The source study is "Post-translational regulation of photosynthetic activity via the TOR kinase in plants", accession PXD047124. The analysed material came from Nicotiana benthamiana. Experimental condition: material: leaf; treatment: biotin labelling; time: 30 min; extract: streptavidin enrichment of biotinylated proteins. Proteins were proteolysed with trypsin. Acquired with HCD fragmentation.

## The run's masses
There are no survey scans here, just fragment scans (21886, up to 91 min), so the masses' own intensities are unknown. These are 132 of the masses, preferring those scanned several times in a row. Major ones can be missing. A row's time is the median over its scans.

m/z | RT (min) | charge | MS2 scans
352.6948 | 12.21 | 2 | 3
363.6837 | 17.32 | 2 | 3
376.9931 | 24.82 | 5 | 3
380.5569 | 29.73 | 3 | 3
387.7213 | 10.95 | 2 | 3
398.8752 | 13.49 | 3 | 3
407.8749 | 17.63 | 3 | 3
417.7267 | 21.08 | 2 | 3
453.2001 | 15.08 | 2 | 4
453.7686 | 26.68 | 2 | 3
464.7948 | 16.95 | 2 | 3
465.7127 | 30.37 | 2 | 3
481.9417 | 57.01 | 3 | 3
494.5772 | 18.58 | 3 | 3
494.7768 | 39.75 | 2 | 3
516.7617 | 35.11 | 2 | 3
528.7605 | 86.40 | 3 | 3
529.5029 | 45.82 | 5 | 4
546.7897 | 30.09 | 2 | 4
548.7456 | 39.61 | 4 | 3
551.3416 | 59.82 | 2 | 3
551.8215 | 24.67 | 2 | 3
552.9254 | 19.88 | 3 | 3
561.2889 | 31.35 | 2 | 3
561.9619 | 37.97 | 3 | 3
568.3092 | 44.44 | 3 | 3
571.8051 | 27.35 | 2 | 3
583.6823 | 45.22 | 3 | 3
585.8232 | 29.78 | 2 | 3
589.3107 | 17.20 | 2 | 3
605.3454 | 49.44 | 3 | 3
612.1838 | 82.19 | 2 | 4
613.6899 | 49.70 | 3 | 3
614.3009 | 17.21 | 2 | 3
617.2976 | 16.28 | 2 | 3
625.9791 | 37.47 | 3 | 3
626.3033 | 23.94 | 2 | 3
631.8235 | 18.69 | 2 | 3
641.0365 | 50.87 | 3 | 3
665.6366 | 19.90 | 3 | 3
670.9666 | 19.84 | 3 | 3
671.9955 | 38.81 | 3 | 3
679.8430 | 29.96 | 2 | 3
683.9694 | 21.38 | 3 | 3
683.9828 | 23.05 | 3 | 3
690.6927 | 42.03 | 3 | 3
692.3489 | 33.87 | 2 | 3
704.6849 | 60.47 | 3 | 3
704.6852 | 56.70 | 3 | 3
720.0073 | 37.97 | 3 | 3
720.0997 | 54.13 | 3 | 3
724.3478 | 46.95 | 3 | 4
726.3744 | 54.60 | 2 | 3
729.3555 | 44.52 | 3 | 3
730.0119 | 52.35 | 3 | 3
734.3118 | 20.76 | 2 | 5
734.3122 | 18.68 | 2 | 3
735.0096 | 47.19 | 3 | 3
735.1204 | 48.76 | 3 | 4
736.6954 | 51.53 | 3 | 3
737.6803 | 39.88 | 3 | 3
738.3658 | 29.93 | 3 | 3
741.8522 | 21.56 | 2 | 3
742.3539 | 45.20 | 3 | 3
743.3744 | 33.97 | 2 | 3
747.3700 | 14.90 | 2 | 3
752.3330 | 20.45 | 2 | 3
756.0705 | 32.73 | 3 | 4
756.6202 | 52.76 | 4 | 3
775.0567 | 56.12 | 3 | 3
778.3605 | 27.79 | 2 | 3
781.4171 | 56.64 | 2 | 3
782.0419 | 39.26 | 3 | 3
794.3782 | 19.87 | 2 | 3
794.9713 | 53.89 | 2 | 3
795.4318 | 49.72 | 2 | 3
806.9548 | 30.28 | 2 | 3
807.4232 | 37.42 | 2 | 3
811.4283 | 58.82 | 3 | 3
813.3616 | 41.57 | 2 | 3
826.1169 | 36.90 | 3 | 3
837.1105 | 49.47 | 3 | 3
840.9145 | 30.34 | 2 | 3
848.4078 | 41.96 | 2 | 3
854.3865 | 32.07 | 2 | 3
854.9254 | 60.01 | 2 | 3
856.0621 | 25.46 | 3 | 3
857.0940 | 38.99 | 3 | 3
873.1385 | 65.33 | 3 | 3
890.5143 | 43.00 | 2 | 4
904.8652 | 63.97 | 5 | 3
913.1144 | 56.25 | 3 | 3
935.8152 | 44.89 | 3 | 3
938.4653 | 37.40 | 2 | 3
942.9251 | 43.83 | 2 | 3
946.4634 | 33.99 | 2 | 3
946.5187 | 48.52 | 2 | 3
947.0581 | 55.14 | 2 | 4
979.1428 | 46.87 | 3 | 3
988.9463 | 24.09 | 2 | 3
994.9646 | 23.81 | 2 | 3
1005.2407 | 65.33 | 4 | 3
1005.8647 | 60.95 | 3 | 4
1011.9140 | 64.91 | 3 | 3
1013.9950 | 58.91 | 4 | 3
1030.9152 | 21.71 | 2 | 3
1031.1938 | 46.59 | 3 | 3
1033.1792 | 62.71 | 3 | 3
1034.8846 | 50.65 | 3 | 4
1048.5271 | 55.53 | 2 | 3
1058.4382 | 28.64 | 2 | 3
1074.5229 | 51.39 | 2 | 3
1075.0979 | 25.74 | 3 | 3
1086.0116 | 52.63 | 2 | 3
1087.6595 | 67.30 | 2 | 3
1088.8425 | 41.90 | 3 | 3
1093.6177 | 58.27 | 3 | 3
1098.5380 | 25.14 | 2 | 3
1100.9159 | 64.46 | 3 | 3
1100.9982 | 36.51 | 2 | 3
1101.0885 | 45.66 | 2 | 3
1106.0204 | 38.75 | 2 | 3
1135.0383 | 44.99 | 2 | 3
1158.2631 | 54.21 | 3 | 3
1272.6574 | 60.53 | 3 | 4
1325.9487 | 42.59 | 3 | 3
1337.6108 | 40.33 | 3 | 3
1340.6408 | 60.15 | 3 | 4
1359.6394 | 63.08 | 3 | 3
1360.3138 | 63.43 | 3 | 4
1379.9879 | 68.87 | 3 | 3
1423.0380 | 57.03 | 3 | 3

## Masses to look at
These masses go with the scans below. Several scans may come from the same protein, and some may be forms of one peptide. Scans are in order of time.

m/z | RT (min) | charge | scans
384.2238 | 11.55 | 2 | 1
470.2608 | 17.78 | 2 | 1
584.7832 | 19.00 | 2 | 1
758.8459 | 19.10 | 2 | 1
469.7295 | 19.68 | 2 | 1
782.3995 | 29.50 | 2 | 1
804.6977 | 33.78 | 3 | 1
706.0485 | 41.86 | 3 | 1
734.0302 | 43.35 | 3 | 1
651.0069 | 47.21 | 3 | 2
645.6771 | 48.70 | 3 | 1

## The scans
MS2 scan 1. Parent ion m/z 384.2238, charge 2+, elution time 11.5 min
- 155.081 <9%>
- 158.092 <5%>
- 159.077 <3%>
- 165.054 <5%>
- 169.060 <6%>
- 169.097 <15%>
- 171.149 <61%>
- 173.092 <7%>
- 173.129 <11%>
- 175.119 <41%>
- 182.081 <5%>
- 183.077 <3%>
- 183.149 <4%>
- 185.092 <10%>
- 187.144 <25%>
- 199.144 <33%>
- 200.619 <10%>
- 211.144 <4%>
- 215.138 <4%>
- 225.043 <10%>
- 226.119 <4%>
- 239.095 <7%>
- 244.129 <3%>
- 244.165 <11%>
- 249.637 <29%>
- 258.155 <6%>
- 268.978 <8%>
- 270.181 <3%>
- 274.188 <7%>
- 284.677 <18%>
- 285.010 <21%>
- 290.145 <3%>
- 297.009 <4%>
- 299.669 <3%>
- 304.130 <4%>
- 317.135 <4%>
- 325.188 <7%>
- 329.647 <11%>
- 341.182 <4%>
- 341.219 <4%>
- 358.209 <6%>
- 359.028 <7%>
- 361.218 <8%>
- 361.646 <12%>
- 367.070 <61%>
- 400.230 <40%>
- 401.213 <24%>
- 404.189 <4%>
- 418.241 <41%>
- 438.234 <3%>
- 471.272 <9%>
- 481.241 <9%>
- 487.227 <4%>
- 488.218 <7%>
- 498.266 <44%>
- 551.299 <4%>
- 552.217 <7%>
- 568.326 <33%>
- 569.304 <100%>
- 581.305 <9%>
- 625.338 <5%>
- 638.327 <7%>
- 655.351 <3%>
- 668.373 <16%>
Assigned peaks:
175.119: y1
401.213: y3
498.266: y4
249.637: y4^2+
569.304: y5
668.373: y6
199.144: b2
270.181: b3
158.092: y1-NH3
481.241: y4-NH3
171.149: a2
169.097: int(AP)
Matches:
1. VVAPPER, secure, 99%
Source protein: Actin-7 (LOC104212710, A0A1U7V1U6, Nicotiana sylvestris)

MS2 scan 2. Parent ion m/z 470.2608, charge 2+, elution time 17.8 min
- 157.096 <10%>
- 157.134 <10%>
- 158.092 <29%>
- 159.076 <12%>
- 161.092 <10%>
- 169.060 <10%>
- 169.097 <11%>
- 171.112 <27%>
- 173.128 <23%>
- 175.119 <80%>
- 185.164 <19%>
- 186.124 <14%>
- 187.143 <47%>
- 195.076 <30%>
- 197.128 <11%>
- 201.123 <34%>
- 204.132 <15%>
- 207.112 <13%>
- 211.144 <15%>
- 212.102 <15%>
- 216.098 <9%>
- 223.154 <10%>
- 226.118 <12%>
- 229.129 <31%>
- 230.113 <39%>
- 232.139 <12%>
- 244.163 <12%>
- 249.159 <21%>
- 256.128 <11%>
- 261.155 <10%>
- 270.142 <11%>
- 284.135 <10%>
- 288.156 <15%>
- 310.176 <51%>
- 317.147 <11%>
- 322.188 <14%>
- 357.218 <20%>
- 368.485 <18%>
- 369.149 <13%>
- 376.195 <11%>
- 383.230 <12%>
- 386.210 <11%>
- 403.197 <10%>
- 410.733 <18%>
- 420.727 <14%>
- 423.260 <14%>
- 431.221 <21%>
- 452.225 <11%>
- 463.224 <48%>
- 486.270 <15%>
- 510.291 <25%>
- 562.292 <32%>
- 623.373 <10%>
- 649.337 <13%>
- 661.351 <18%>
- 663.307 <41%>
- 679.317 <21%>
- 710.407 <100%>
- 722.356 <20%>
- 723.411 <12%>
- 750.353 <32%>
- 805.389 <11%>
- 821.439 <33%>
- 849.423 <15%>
Assigned peaks:
310.176: y2
423.260: y3
510.291: y4
623.373: y5
710.407: y6
230.113: b2
317.147: b3
821.439: y7-NH3
410.733: y7-H2O^2+
212.102: b2-H2O
270.142: int(SLS-H2O)
288.156: int(SLS)
Matches:
1. TQSLSIYK, secure, 99%
Source protein: PI-PLC X-box domain-containing protein DDB_G0293730-like (LOC104245107, A0A1U7Y790, Nicotiana sylvestris)

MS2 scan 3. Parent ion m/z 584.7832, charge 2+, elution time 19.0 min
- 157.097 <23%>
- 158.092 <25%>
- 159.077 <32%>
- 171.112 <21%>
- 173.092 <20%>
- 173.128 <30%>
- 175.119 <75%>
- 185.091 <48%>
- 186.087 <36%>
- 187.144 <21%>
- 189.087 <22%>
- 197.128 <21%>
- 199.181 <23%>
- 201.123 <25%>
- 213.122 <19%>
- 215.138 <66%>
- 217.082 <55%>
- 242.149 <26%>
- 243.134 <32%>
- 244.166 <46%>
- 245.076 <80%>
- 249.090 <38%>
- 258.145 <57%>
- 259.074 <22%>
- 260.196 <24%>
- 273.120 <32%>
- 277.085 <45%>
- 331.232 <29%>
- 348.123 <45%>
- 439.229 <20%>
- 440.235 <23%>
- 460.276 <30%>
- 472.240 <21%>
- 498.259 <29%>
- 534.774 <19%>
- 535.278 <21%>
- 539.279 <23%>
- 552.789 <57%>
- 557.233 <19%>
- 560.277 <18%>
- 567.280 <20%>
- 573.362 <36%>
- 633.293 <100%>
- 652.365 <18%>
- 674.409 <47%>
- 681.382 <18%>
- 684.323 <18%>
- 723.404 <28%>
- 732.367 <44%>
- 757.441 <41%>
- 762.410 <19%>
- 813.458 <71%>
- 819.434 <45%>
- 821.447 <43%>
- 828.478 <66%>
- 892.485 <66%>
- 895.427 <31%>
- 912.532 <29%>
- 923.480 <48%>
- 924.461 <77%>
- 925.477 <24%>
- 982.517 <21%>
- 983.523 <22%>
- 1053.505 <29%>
Assigned peaks:
260.196: y2
331.232: y3
460.276: y4
573.362: y5
674.409: y6
821.447: y7
892.485: y8
277.085: b2
348.123: b3
757.441: y7-CH4SO
828.478: y8-CH4SO
259.074: b2-H2O
249.090: a2
Matches:
1. M(+15.99)EAM(+15.99)TIEALK, secure, 99%
Source protein: Uncharacterized protein LOC104235495 (LOC104235495, A0A1U7XM61, Nicotiana sylvestris)

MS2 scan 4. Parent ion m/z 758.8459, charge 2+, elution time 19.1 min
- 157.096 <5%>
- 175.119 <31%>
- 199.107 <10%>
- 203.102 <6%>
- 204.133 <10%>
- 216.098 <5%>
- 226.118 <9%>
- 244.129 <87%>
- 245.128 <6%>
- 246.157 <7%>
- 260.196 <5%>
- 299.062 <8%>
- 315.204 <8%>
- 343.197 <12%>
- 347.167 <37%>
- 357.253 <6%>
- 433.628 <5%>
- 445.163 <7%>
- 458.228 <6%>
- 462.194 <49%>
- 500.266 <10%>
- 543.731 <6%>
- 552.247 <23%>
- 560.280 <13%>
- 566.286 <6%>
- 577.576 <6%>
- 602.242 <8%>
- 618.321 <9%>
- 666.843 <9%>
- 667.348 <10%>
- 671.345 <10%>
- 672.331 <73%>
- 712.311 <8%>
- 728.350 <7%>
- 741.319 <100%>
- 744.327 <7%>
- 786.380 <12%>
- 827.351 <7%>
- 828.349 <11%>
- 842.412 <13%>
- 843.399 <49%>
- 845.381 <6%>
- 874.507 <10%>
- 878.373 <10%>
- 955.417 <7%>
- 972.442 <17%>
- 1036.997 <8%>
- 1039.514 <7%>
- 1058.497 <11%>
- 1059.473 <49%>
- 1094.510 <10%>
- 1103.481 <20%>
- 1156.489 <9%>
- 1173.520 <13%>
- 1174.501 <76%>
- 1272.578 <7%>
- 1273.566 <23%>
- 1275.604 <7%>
Assigned peaks:
175.119: y1
347.167: y3
462.194: y4
672.331: y6
786.380: y7
843.399: y8
972.442: y9
1059.473: y10
1174.501: y11
1273.566: y12
244.129: b3
343.197: b4
458.228: b5
445.163: y4-NH3
955.417: y9-NH3
1156.489: y11-H2O
226.118: b3-H2O
827.351: b9-H2O
828.349: b9-NH3
315.204: a4
157.096: int(GV)
Matches:
1. SGVVDSEGNPIN(+0.98)GDR, secure, 99%
Source protein: phosphoglucomutase (alpha-D-glucose-1,6-bisphosphate-dependent) (LOC104247987, A0A1U7YKF1, Nicotiana sylvestris)

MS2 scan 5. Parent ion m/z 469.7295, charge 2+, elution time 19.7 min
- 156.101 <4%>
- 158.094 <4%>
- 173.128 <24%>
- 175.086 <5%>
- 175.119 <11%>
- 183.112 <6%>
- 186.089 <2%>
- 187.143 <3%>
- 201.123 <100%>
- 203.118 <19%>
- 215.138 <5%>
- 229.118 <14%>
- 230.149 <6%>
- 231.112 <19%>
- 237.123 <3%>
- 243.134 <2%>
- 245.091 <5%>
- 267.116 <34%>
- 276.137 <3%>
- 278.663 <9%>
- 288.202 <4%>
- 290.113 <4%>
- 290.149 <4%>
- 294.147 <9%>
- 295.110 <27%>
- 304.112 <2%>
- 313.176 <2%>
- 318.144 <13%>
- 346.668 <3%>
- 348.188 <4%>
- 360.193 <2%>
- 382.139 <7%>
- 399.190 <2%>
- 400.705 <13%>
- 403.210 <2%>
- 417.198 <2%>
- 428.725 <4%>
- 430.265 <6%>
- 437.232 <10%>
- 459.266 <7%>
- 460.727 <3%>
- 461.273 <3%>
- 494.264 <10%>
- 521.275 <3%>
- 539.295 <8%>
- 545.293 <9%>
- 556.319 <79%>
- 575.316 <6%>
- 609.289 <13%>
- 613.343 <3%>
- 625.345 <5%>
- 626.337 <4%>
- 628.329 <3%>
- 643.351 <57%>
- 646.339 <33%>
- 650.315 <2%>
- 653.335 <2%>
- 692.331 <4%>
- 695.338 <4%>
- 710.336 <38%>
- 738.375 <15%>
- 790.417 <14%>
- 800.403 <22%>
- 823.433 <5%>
Assigned peaks:
294.147: y2
494.264: y4
609.289: y5
710.336: y6
229.118: b2
230.149: y2-CH4SO
276.137: y2-H2O
430.265: y4-CH4SO
545.293: y5-CH4SO
646.339: y6-CH4SO
692.331: y6-H2O
346.668: y6-H2O^2+
403.210: y7-H2O^2+
201.123: a2
460.727: precursor-H2O^2+
304.112: int(TDS)
417.198: int(LTDS)
Matches:
1. DLTDSLM(+15.99)K, probable, 95%
Source protein: Actin-7 (LOC104212710, A0A1U7V1U6, Nicotiana sylvestris)
Likely interfering peptide: SLYNLGGSK [z=2] - y4 348.188, y5 461.273, y6 575.316, y7 738.375

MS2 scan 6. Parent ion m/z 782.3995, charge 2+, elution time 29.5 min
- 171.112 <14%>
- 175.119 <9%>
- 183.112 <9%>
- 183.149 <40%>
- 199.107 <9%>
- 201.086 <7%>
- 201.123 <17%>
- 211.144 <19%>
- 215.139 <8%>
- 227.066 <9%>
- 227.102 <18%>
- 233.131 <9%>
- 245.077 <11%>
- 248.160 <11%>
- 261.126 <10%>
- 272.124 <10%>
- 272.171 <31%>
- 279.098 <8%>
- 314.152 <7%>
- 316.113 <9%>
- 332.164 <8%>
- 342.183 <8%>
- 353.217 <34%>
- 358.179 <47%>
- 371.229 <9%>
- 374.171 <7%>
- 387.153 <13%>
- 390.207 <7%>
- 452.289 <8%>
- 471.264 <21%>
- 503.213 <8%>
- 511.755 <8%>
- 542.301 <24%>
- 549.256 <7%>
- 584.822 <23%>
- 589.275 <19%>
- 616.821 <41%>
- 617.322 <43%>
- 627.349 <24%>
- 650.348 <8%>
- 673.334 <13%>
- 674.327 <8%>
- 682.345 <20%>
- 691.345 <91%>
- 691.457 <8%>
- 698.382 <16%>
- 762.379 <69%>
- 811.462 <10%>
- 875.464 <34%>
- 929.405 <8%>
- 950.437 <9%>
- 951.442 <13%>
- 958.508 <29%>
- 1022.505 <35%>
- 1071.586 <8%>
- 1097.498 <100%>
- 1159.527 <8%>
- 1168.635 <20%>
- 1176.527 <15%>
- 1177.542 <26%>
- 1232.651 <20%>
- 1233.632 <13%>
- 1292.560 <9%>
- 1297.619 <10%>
Assigned peaks:
691.345: y6
762.379: y7
875.464: y8
1022.505: y9
511.755: y9^2+
1232.651: y11
616.821: y11^2+
682.345: y12^2+
201.123: b2
332.164: b3
542.301: b5
627.349: y6-CH4SO
673.334: y6-H2O
674.327: y6-NH3
698.382: y7-CH4SO
811.462: y8-CH4SO
958.508: y9-CH4SO
1071.586: y10-CH4SO
1168.635: y11-CH4SO
584.822: y11-CH4SO^2+
650.348: y12-CH4SO^2+
183.112: b2-H2O
314.152: b3-H2O
342.183: int(MPI)
358.179: int(PIM(+15.99))
471.264: int(PIM(+15.99)I)
617.322: y11^2+ 13C
Matches:
1. ISMPIM(+15.99)IAPTAM(+15.99)QK, probable, 90%
Source protein: (S)-2-hydroxy-acid oxidase (LOC104245167, A0A1U7YAR6, Nicotiana sylvestris)

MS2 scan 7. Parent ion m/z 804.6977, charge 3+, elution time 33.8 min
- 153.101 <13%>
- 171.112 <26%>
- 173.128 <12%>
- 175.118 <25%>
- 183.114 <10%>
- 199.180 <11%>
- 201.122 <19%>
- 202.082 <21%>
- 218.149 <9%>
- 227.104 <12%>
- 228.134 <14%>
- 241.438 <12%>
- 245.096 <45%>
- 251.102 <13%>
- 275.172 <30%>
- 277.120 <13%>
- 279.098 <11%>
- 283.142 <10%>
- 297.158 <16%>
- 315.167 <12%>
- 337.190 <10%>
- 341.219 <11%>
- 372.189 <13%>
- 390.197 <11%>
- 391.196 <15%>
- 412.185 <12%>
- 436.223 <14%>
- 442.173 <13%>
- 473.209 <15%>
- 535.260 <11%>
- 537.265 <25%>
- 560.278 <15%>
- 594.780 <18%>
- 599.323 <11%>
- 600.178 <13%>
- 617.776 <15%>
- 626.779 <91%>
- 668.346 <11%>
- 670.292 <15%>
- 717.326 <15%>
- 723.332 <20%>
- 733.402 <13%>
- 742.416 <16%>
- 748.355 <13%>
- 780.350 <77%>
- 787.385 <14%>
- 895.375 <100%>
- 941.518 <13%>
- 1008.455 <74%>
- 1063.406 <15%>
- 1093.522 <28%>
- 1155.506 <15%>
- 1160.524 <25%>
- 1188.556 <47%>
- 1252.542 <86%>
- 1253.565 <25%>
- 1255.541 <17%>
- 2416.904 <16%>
Assigned peaks:
218.149: y2
275.172: y3
390.197: y4
537.265: y5
723.332: y7
780.350: y8
895.375: y9
1008.455: y10
1155.506: y11
1252.542: y12
626.779: y12^2+
670.292: y13^2+
171.112: b2
315.167: b4
372.189: b5
599.323: b7
1160.524: b12
201.122: y2-NH3
1188.556: y12-CH4SO
594.780: y12-CH4SO^2+
617.776: y12-H2O^2+
153.101: b2-H2O
297.158: b4-H2O
668.346: b8-H2O
202.082: int(NS)
228.134: int(LN)
245.096: int(PM(+15.99))
Matches:
1. GLSGGLNSLNC(+57.02)SPM(+15.99)IDGGEFDGAK, secure, 99%
Source protein: NADPH-protochlorophyllide oxidoreductase (LOC104243880, A0A1U7YF67, Nicotiana sylvestris)

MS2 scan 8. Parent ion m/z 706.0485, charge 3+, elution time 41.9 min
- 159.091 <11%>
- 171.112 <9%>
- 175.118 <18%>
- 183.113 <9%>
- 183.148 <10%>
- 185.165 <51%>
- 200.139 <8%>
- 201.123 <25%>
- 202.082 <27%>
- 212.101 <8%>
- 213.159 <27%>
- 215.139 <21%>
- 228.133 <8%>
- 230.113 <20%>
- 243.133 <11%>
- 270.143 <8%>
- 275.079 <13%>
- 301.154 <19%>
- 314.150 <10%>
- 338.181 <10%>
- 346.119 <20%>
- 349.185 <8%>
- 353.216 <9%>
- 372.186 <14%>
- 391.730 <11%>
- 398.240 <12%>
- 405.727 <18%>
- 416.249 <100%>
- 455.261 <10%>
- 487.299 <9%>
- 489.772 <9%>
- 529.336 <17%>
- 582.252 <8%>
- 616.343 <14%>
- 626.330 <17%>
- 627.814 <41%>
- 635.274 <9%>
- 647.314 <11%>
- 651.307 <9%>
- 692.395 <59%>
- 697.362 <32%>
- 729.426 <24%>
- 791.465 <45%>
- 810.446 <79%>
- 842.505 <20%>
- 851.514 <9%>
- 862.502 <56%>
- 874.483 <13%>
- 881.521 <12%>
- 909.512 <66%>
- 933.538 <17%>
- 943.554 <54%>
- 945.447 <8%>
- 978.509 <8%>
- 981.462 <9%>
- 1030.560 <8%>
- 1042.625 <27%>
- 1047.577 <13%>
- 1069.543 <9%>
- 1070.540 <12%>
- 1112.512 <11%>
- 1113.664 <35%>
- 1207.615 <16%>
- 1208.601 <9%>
Assigned peaks:
416.249: y4
529.336: y5
692.395: y6
791.465: y7
862.502: y8
933.538: y9
1047.577: y10
1207.615: y11
626.330: b6
697.362: b7
349.185: b7^2+
810.446: b8
405.727: b8^2+
909.512: b9
455.261: b9^2+
1069.543: b10
627.814: b12^2+
200.139: y2-H2O
201.123: y2-NH3
398.240: y4-H2O
1030.560: y10-NH3
881.521: a9
171.112: int(AV)
185.165: int(LV-CO)
213.159: int(LV)
270.143: int(PTA)
275.079: int(C(+57.02)N)
346.119: int(C(+57.02)NA)
1070.540: b10 13C
Matches:
1. SGRPLDALVC(+57.02)NAAVYLPTAK, secure, 99%
Source protein: NADPH-protochlorophyllide oxidoreductase (LOC104243880, A0A1U7YF67, Nicotiana sylvestris)

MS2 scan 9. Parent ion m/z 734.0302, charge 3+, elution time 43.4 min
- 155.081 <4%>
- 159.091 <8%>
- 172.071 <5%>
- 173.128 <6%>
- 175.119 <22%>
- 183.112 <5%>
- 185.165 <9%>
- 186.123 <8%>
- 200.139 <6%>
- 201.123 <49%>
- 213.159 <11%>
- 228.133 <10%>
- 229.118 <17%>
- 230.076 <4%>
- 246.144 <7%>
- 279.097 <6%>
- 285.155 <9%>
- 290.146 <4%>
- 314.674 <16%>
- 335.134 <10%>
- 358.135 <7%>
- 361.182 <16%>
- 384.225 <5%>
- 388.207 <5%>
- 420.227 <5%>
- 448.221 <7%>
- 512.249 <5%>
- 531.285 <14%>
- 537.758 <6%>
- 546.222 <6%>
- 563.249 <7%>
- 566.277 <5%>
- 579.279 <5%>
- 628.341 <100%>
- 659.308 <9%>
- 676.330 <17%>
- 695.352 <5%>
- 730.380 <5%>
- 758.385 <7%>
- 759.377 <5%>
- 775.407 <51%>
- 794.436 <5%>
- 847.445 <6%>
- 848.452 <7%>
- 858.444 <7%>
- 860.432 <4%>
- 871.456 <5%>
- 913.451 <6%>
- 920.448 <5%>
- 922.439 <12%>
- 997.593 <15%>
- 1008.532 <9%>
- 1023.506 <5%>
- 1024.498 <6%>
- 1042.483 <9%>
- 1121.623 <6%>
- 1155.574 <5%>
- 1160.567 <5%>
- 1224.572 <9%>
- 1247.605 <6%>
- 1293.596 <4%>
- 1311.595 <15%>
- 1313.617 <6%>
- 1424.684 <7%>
Assigned peaks:
175.119: y1
290.146: y2
361.182: y3
531.285: y5
628.341: y6
314.674: y6^2+
388.207: y7^2+
922.439: y8
1023.506: y9
512.249: y9^2+
1224.572: y12
1311.595: y13
695.352: y20^3+
229.118: b2
563.249: b5
676.330: b6
775.407: b7
1424.684: b14
858.444: y8-CH4SO
1160.567: y12-CH4SO
1247.605: y13-CH4SO
1293.596: y13-H2O
546.222: b5-NH3
659.308: b6-NH3
871.456: b8-NH3
201.123: a2
155.081: int(PG)
172.071: int(GN)
185.165: int(IV-CO)
200.139: int(NI-CO)
213.159: int(IV)
228.133: int(NI)
285.155: int(GNI)
335.134: int(YGN)
384.225: int(GNIV)
448.221: int(LYGN)
Matches:
1. DLYGNIVLSGGSTM(+15.99)FPGIADR with an M+1 precursor, probable, 90%
Source protein: Actin-7 (LOC104212710, A0A1U7V1U6, Nicotiana sylvestris)

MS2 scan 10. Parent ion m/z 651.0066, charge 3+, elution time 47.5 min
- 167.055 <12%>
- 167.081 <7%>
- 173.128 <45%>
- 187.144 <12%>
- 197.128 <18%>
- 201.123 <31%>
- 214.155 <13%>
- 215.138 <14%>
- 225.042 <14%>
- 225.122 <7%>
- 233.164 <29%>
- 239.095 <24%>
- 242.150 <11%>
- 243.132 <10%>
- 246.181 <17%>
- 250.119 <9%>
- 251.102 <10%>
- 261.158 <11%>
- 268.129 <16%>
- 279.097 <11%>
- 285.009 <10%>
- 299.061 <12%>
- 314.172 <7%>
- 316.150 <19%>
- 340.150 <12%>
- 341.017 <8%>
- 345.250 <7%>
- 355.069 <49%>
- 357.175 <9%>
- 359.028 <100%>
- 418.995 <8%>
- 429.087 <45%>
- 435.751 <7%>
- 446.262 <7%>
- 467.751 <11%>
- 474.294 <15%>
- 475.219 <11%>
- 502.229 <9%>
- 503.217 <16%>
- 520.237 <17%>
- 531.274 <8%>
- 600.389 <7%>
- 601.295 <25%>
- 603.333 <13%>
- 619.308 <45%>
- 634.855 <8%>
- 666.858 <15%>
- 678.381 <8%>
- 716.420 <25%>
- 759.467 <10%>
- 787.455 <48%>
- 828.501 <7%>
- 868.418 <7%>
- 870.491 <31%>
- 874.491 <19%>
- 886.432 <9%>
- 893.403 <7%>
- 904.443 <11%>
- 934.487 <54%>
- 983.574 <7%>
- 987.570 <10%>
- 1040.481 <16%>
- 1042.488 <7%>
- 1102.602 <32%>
Assigned peaks:
246.181: y2
345.250: y3
173.128: y3^2+
474.294: y4
603.333: y5
716.420: y6
787.455: y7
934.487: y8
467.751: y8^2+
666.858: y12^2+
242.150: b2
357.175: b3
520.237: b4
619.308: b5
904.443: b8
870.491: y8-CH4SO
435.751: y8-CH4SO^2+
983.574: y9-CH4SO
634.855: y12-CH4SO^2+
225.122: b2-NH3
340.150: b3-NH3
502.229: b4-H2O
503.217: b4-NH3
601.295: b5-H2O
886.432: b8-H2O
214.155: a2
314.172: int(ALE)
475.219: int(DYVP)
Matches:
1. QLDYVPSTIM(+15.99)ALEEVVK, secure, 99%
Source protein: (S)-2-hydroxy-acid oxidase (LOC104245167, A0A1U7YAR6, Nicotiana sylvestris)

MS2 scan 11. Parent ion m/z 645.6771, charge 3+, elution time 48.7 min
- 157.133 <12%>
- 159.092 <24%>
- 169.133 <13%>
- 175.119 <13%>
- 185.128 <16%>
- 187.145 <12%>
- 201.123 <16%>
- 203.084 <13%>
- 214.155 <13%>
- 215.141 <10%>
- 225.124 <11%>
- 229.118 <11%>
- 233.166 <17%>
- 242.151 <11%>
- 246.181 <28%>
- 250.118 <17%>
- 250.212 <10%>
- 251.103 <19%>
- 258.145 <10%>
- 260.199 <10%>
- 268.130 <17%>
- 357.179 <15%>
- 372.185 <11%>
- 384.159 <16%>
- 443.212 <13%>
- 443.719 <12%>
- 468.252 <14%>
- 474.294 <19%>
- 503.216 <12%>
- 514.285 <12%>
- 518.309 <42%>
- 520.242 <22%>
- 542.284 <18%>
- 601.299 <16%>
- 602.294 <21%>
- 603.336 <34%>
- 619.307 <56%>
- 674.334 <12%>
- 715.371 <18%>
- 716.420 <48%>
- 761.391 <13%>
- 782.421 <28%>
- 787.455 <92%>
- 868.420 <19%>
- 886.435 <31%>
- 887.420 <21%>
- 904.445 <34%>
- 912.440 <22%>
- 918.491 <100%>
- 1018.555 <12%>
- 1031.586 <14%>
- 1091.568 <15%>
Relative to scan 10, the neutral mass is about 15.99 Da lighter. The peaks in common include scan 10's b4, b5, b8, y2, y4, y5, y6 and y7. Moved by the same mass: scan 10's y8 to 918.491.
Assigned peaks:
246.181: y2
474.294: y4
603.336: y5
716.420: y6
787.455: y7
918.491: y8
1031.586: y9
242.151: b2
357.179: b3
520.242: b4
619.307: b5
904.445: b8
225.124: b2-NH3
503.216: b4-NH3
601.299: b5-H2O
886.435: b8-H2O
887.420: b8-NH3
214.155: a2
157.133: int(AL-CO)
185.128: int(AL)
187.145: int(TI-CO)
201.123: int(LD-CO)
203.084: int(MA)
215.141: int(TI)
229.118: int(LD)
443.212: int(ALEE)
Matches:
1. QLDYVPSTIMALEEVVK, secure, 99%
Source protein: (S)-2-hydroxy-acid oxidase (LOC104245167, A0A1U7YAR6, Nicotiana sylvestris)

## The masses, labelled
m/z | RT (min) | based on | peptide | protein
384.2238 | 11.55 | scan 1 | VVAPPER | Actin-7 (A0A1U7V1U6)
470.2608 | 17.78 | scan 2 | TQSLSIYK | PI-PLC X-box domain-containing protein DDB_G0293730-like (A0A1U7Y790)
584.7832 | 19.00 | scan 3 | M(+15.99)EAM(+15.99)TIEALK | Uncharacterized protein LOC104235495 (A0A1U7XM61)
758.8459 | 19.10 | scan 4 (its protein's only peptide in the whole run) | SGVVDSEGNPIN(+0.98)GDR | phosphoglucomutase (alpha-D-glucose-1,6-bisphosphate-dependent) (A0A1U7YKF1) (rests on one peptide)
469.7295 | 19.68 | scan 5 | DLTDSLM(+15.99)K | Actin-7 (A0A1U7V1U6)
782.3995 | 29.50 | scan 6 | ISMPIM(+15.99)IAPTAM(+15.99)QK | (S)-2-hydroxy-acid oxidase (A0A1U7YAR6)
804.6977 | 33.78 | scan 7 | GLSGGLNSLNC(+57.02)SPM(+15.99)IDGGEFDGAK | NADPH-protochlorophyllide oxidoreductase (A0A1U7YF67)
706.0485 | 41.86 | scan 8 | SGRPLDALVC(+57.02)NAAVYLPTAK | NADPH-protochlorophyllide oxidoreductase (A0A1U7YF67)
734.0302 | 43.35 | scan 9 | DLYGNIVLSGGSTM(+15.99)FPGIADR with an M+1 precursor | Actin-7 (A0A1U7V1U6)
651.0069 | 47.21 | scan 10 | QLDYVPSTIM(+15.99)ALEEVVK | (S)-2-hydroxy-acid oxidase (A0A1U7YAR6)
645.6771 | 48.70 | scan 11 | QLDYVPSTIMALEEVVK | (S)-2-hydroxy-acid oxidase (A0A1U7YAR6)

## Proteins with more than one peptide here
- Scans 1, 5 and 9: 3 peptides of Actin-7 (LOC104212710, A0A1U7V1U6, Nicotiana sylvestris). These scans cover residues 186-193, 294-314 and 331-337 of its 377 residues.
- Scans 6, 10 and 11: 2 peptides of (S)-2-hydroxy-acid oxidase (LOC104245167, A0A1U7YAR6, Nicotiana sylvestris). These scans cover residues 70-83 and 259-275 of its 371 residues.
- Scans 7 and 8: 2 peptides of NADPH-protochlorophyllide oxidoreductase (LOC104243880, A0A1U7YF67, Nicotiana sylvestris). These scans cover residues 161-180 and 249-272 of its 399 residues.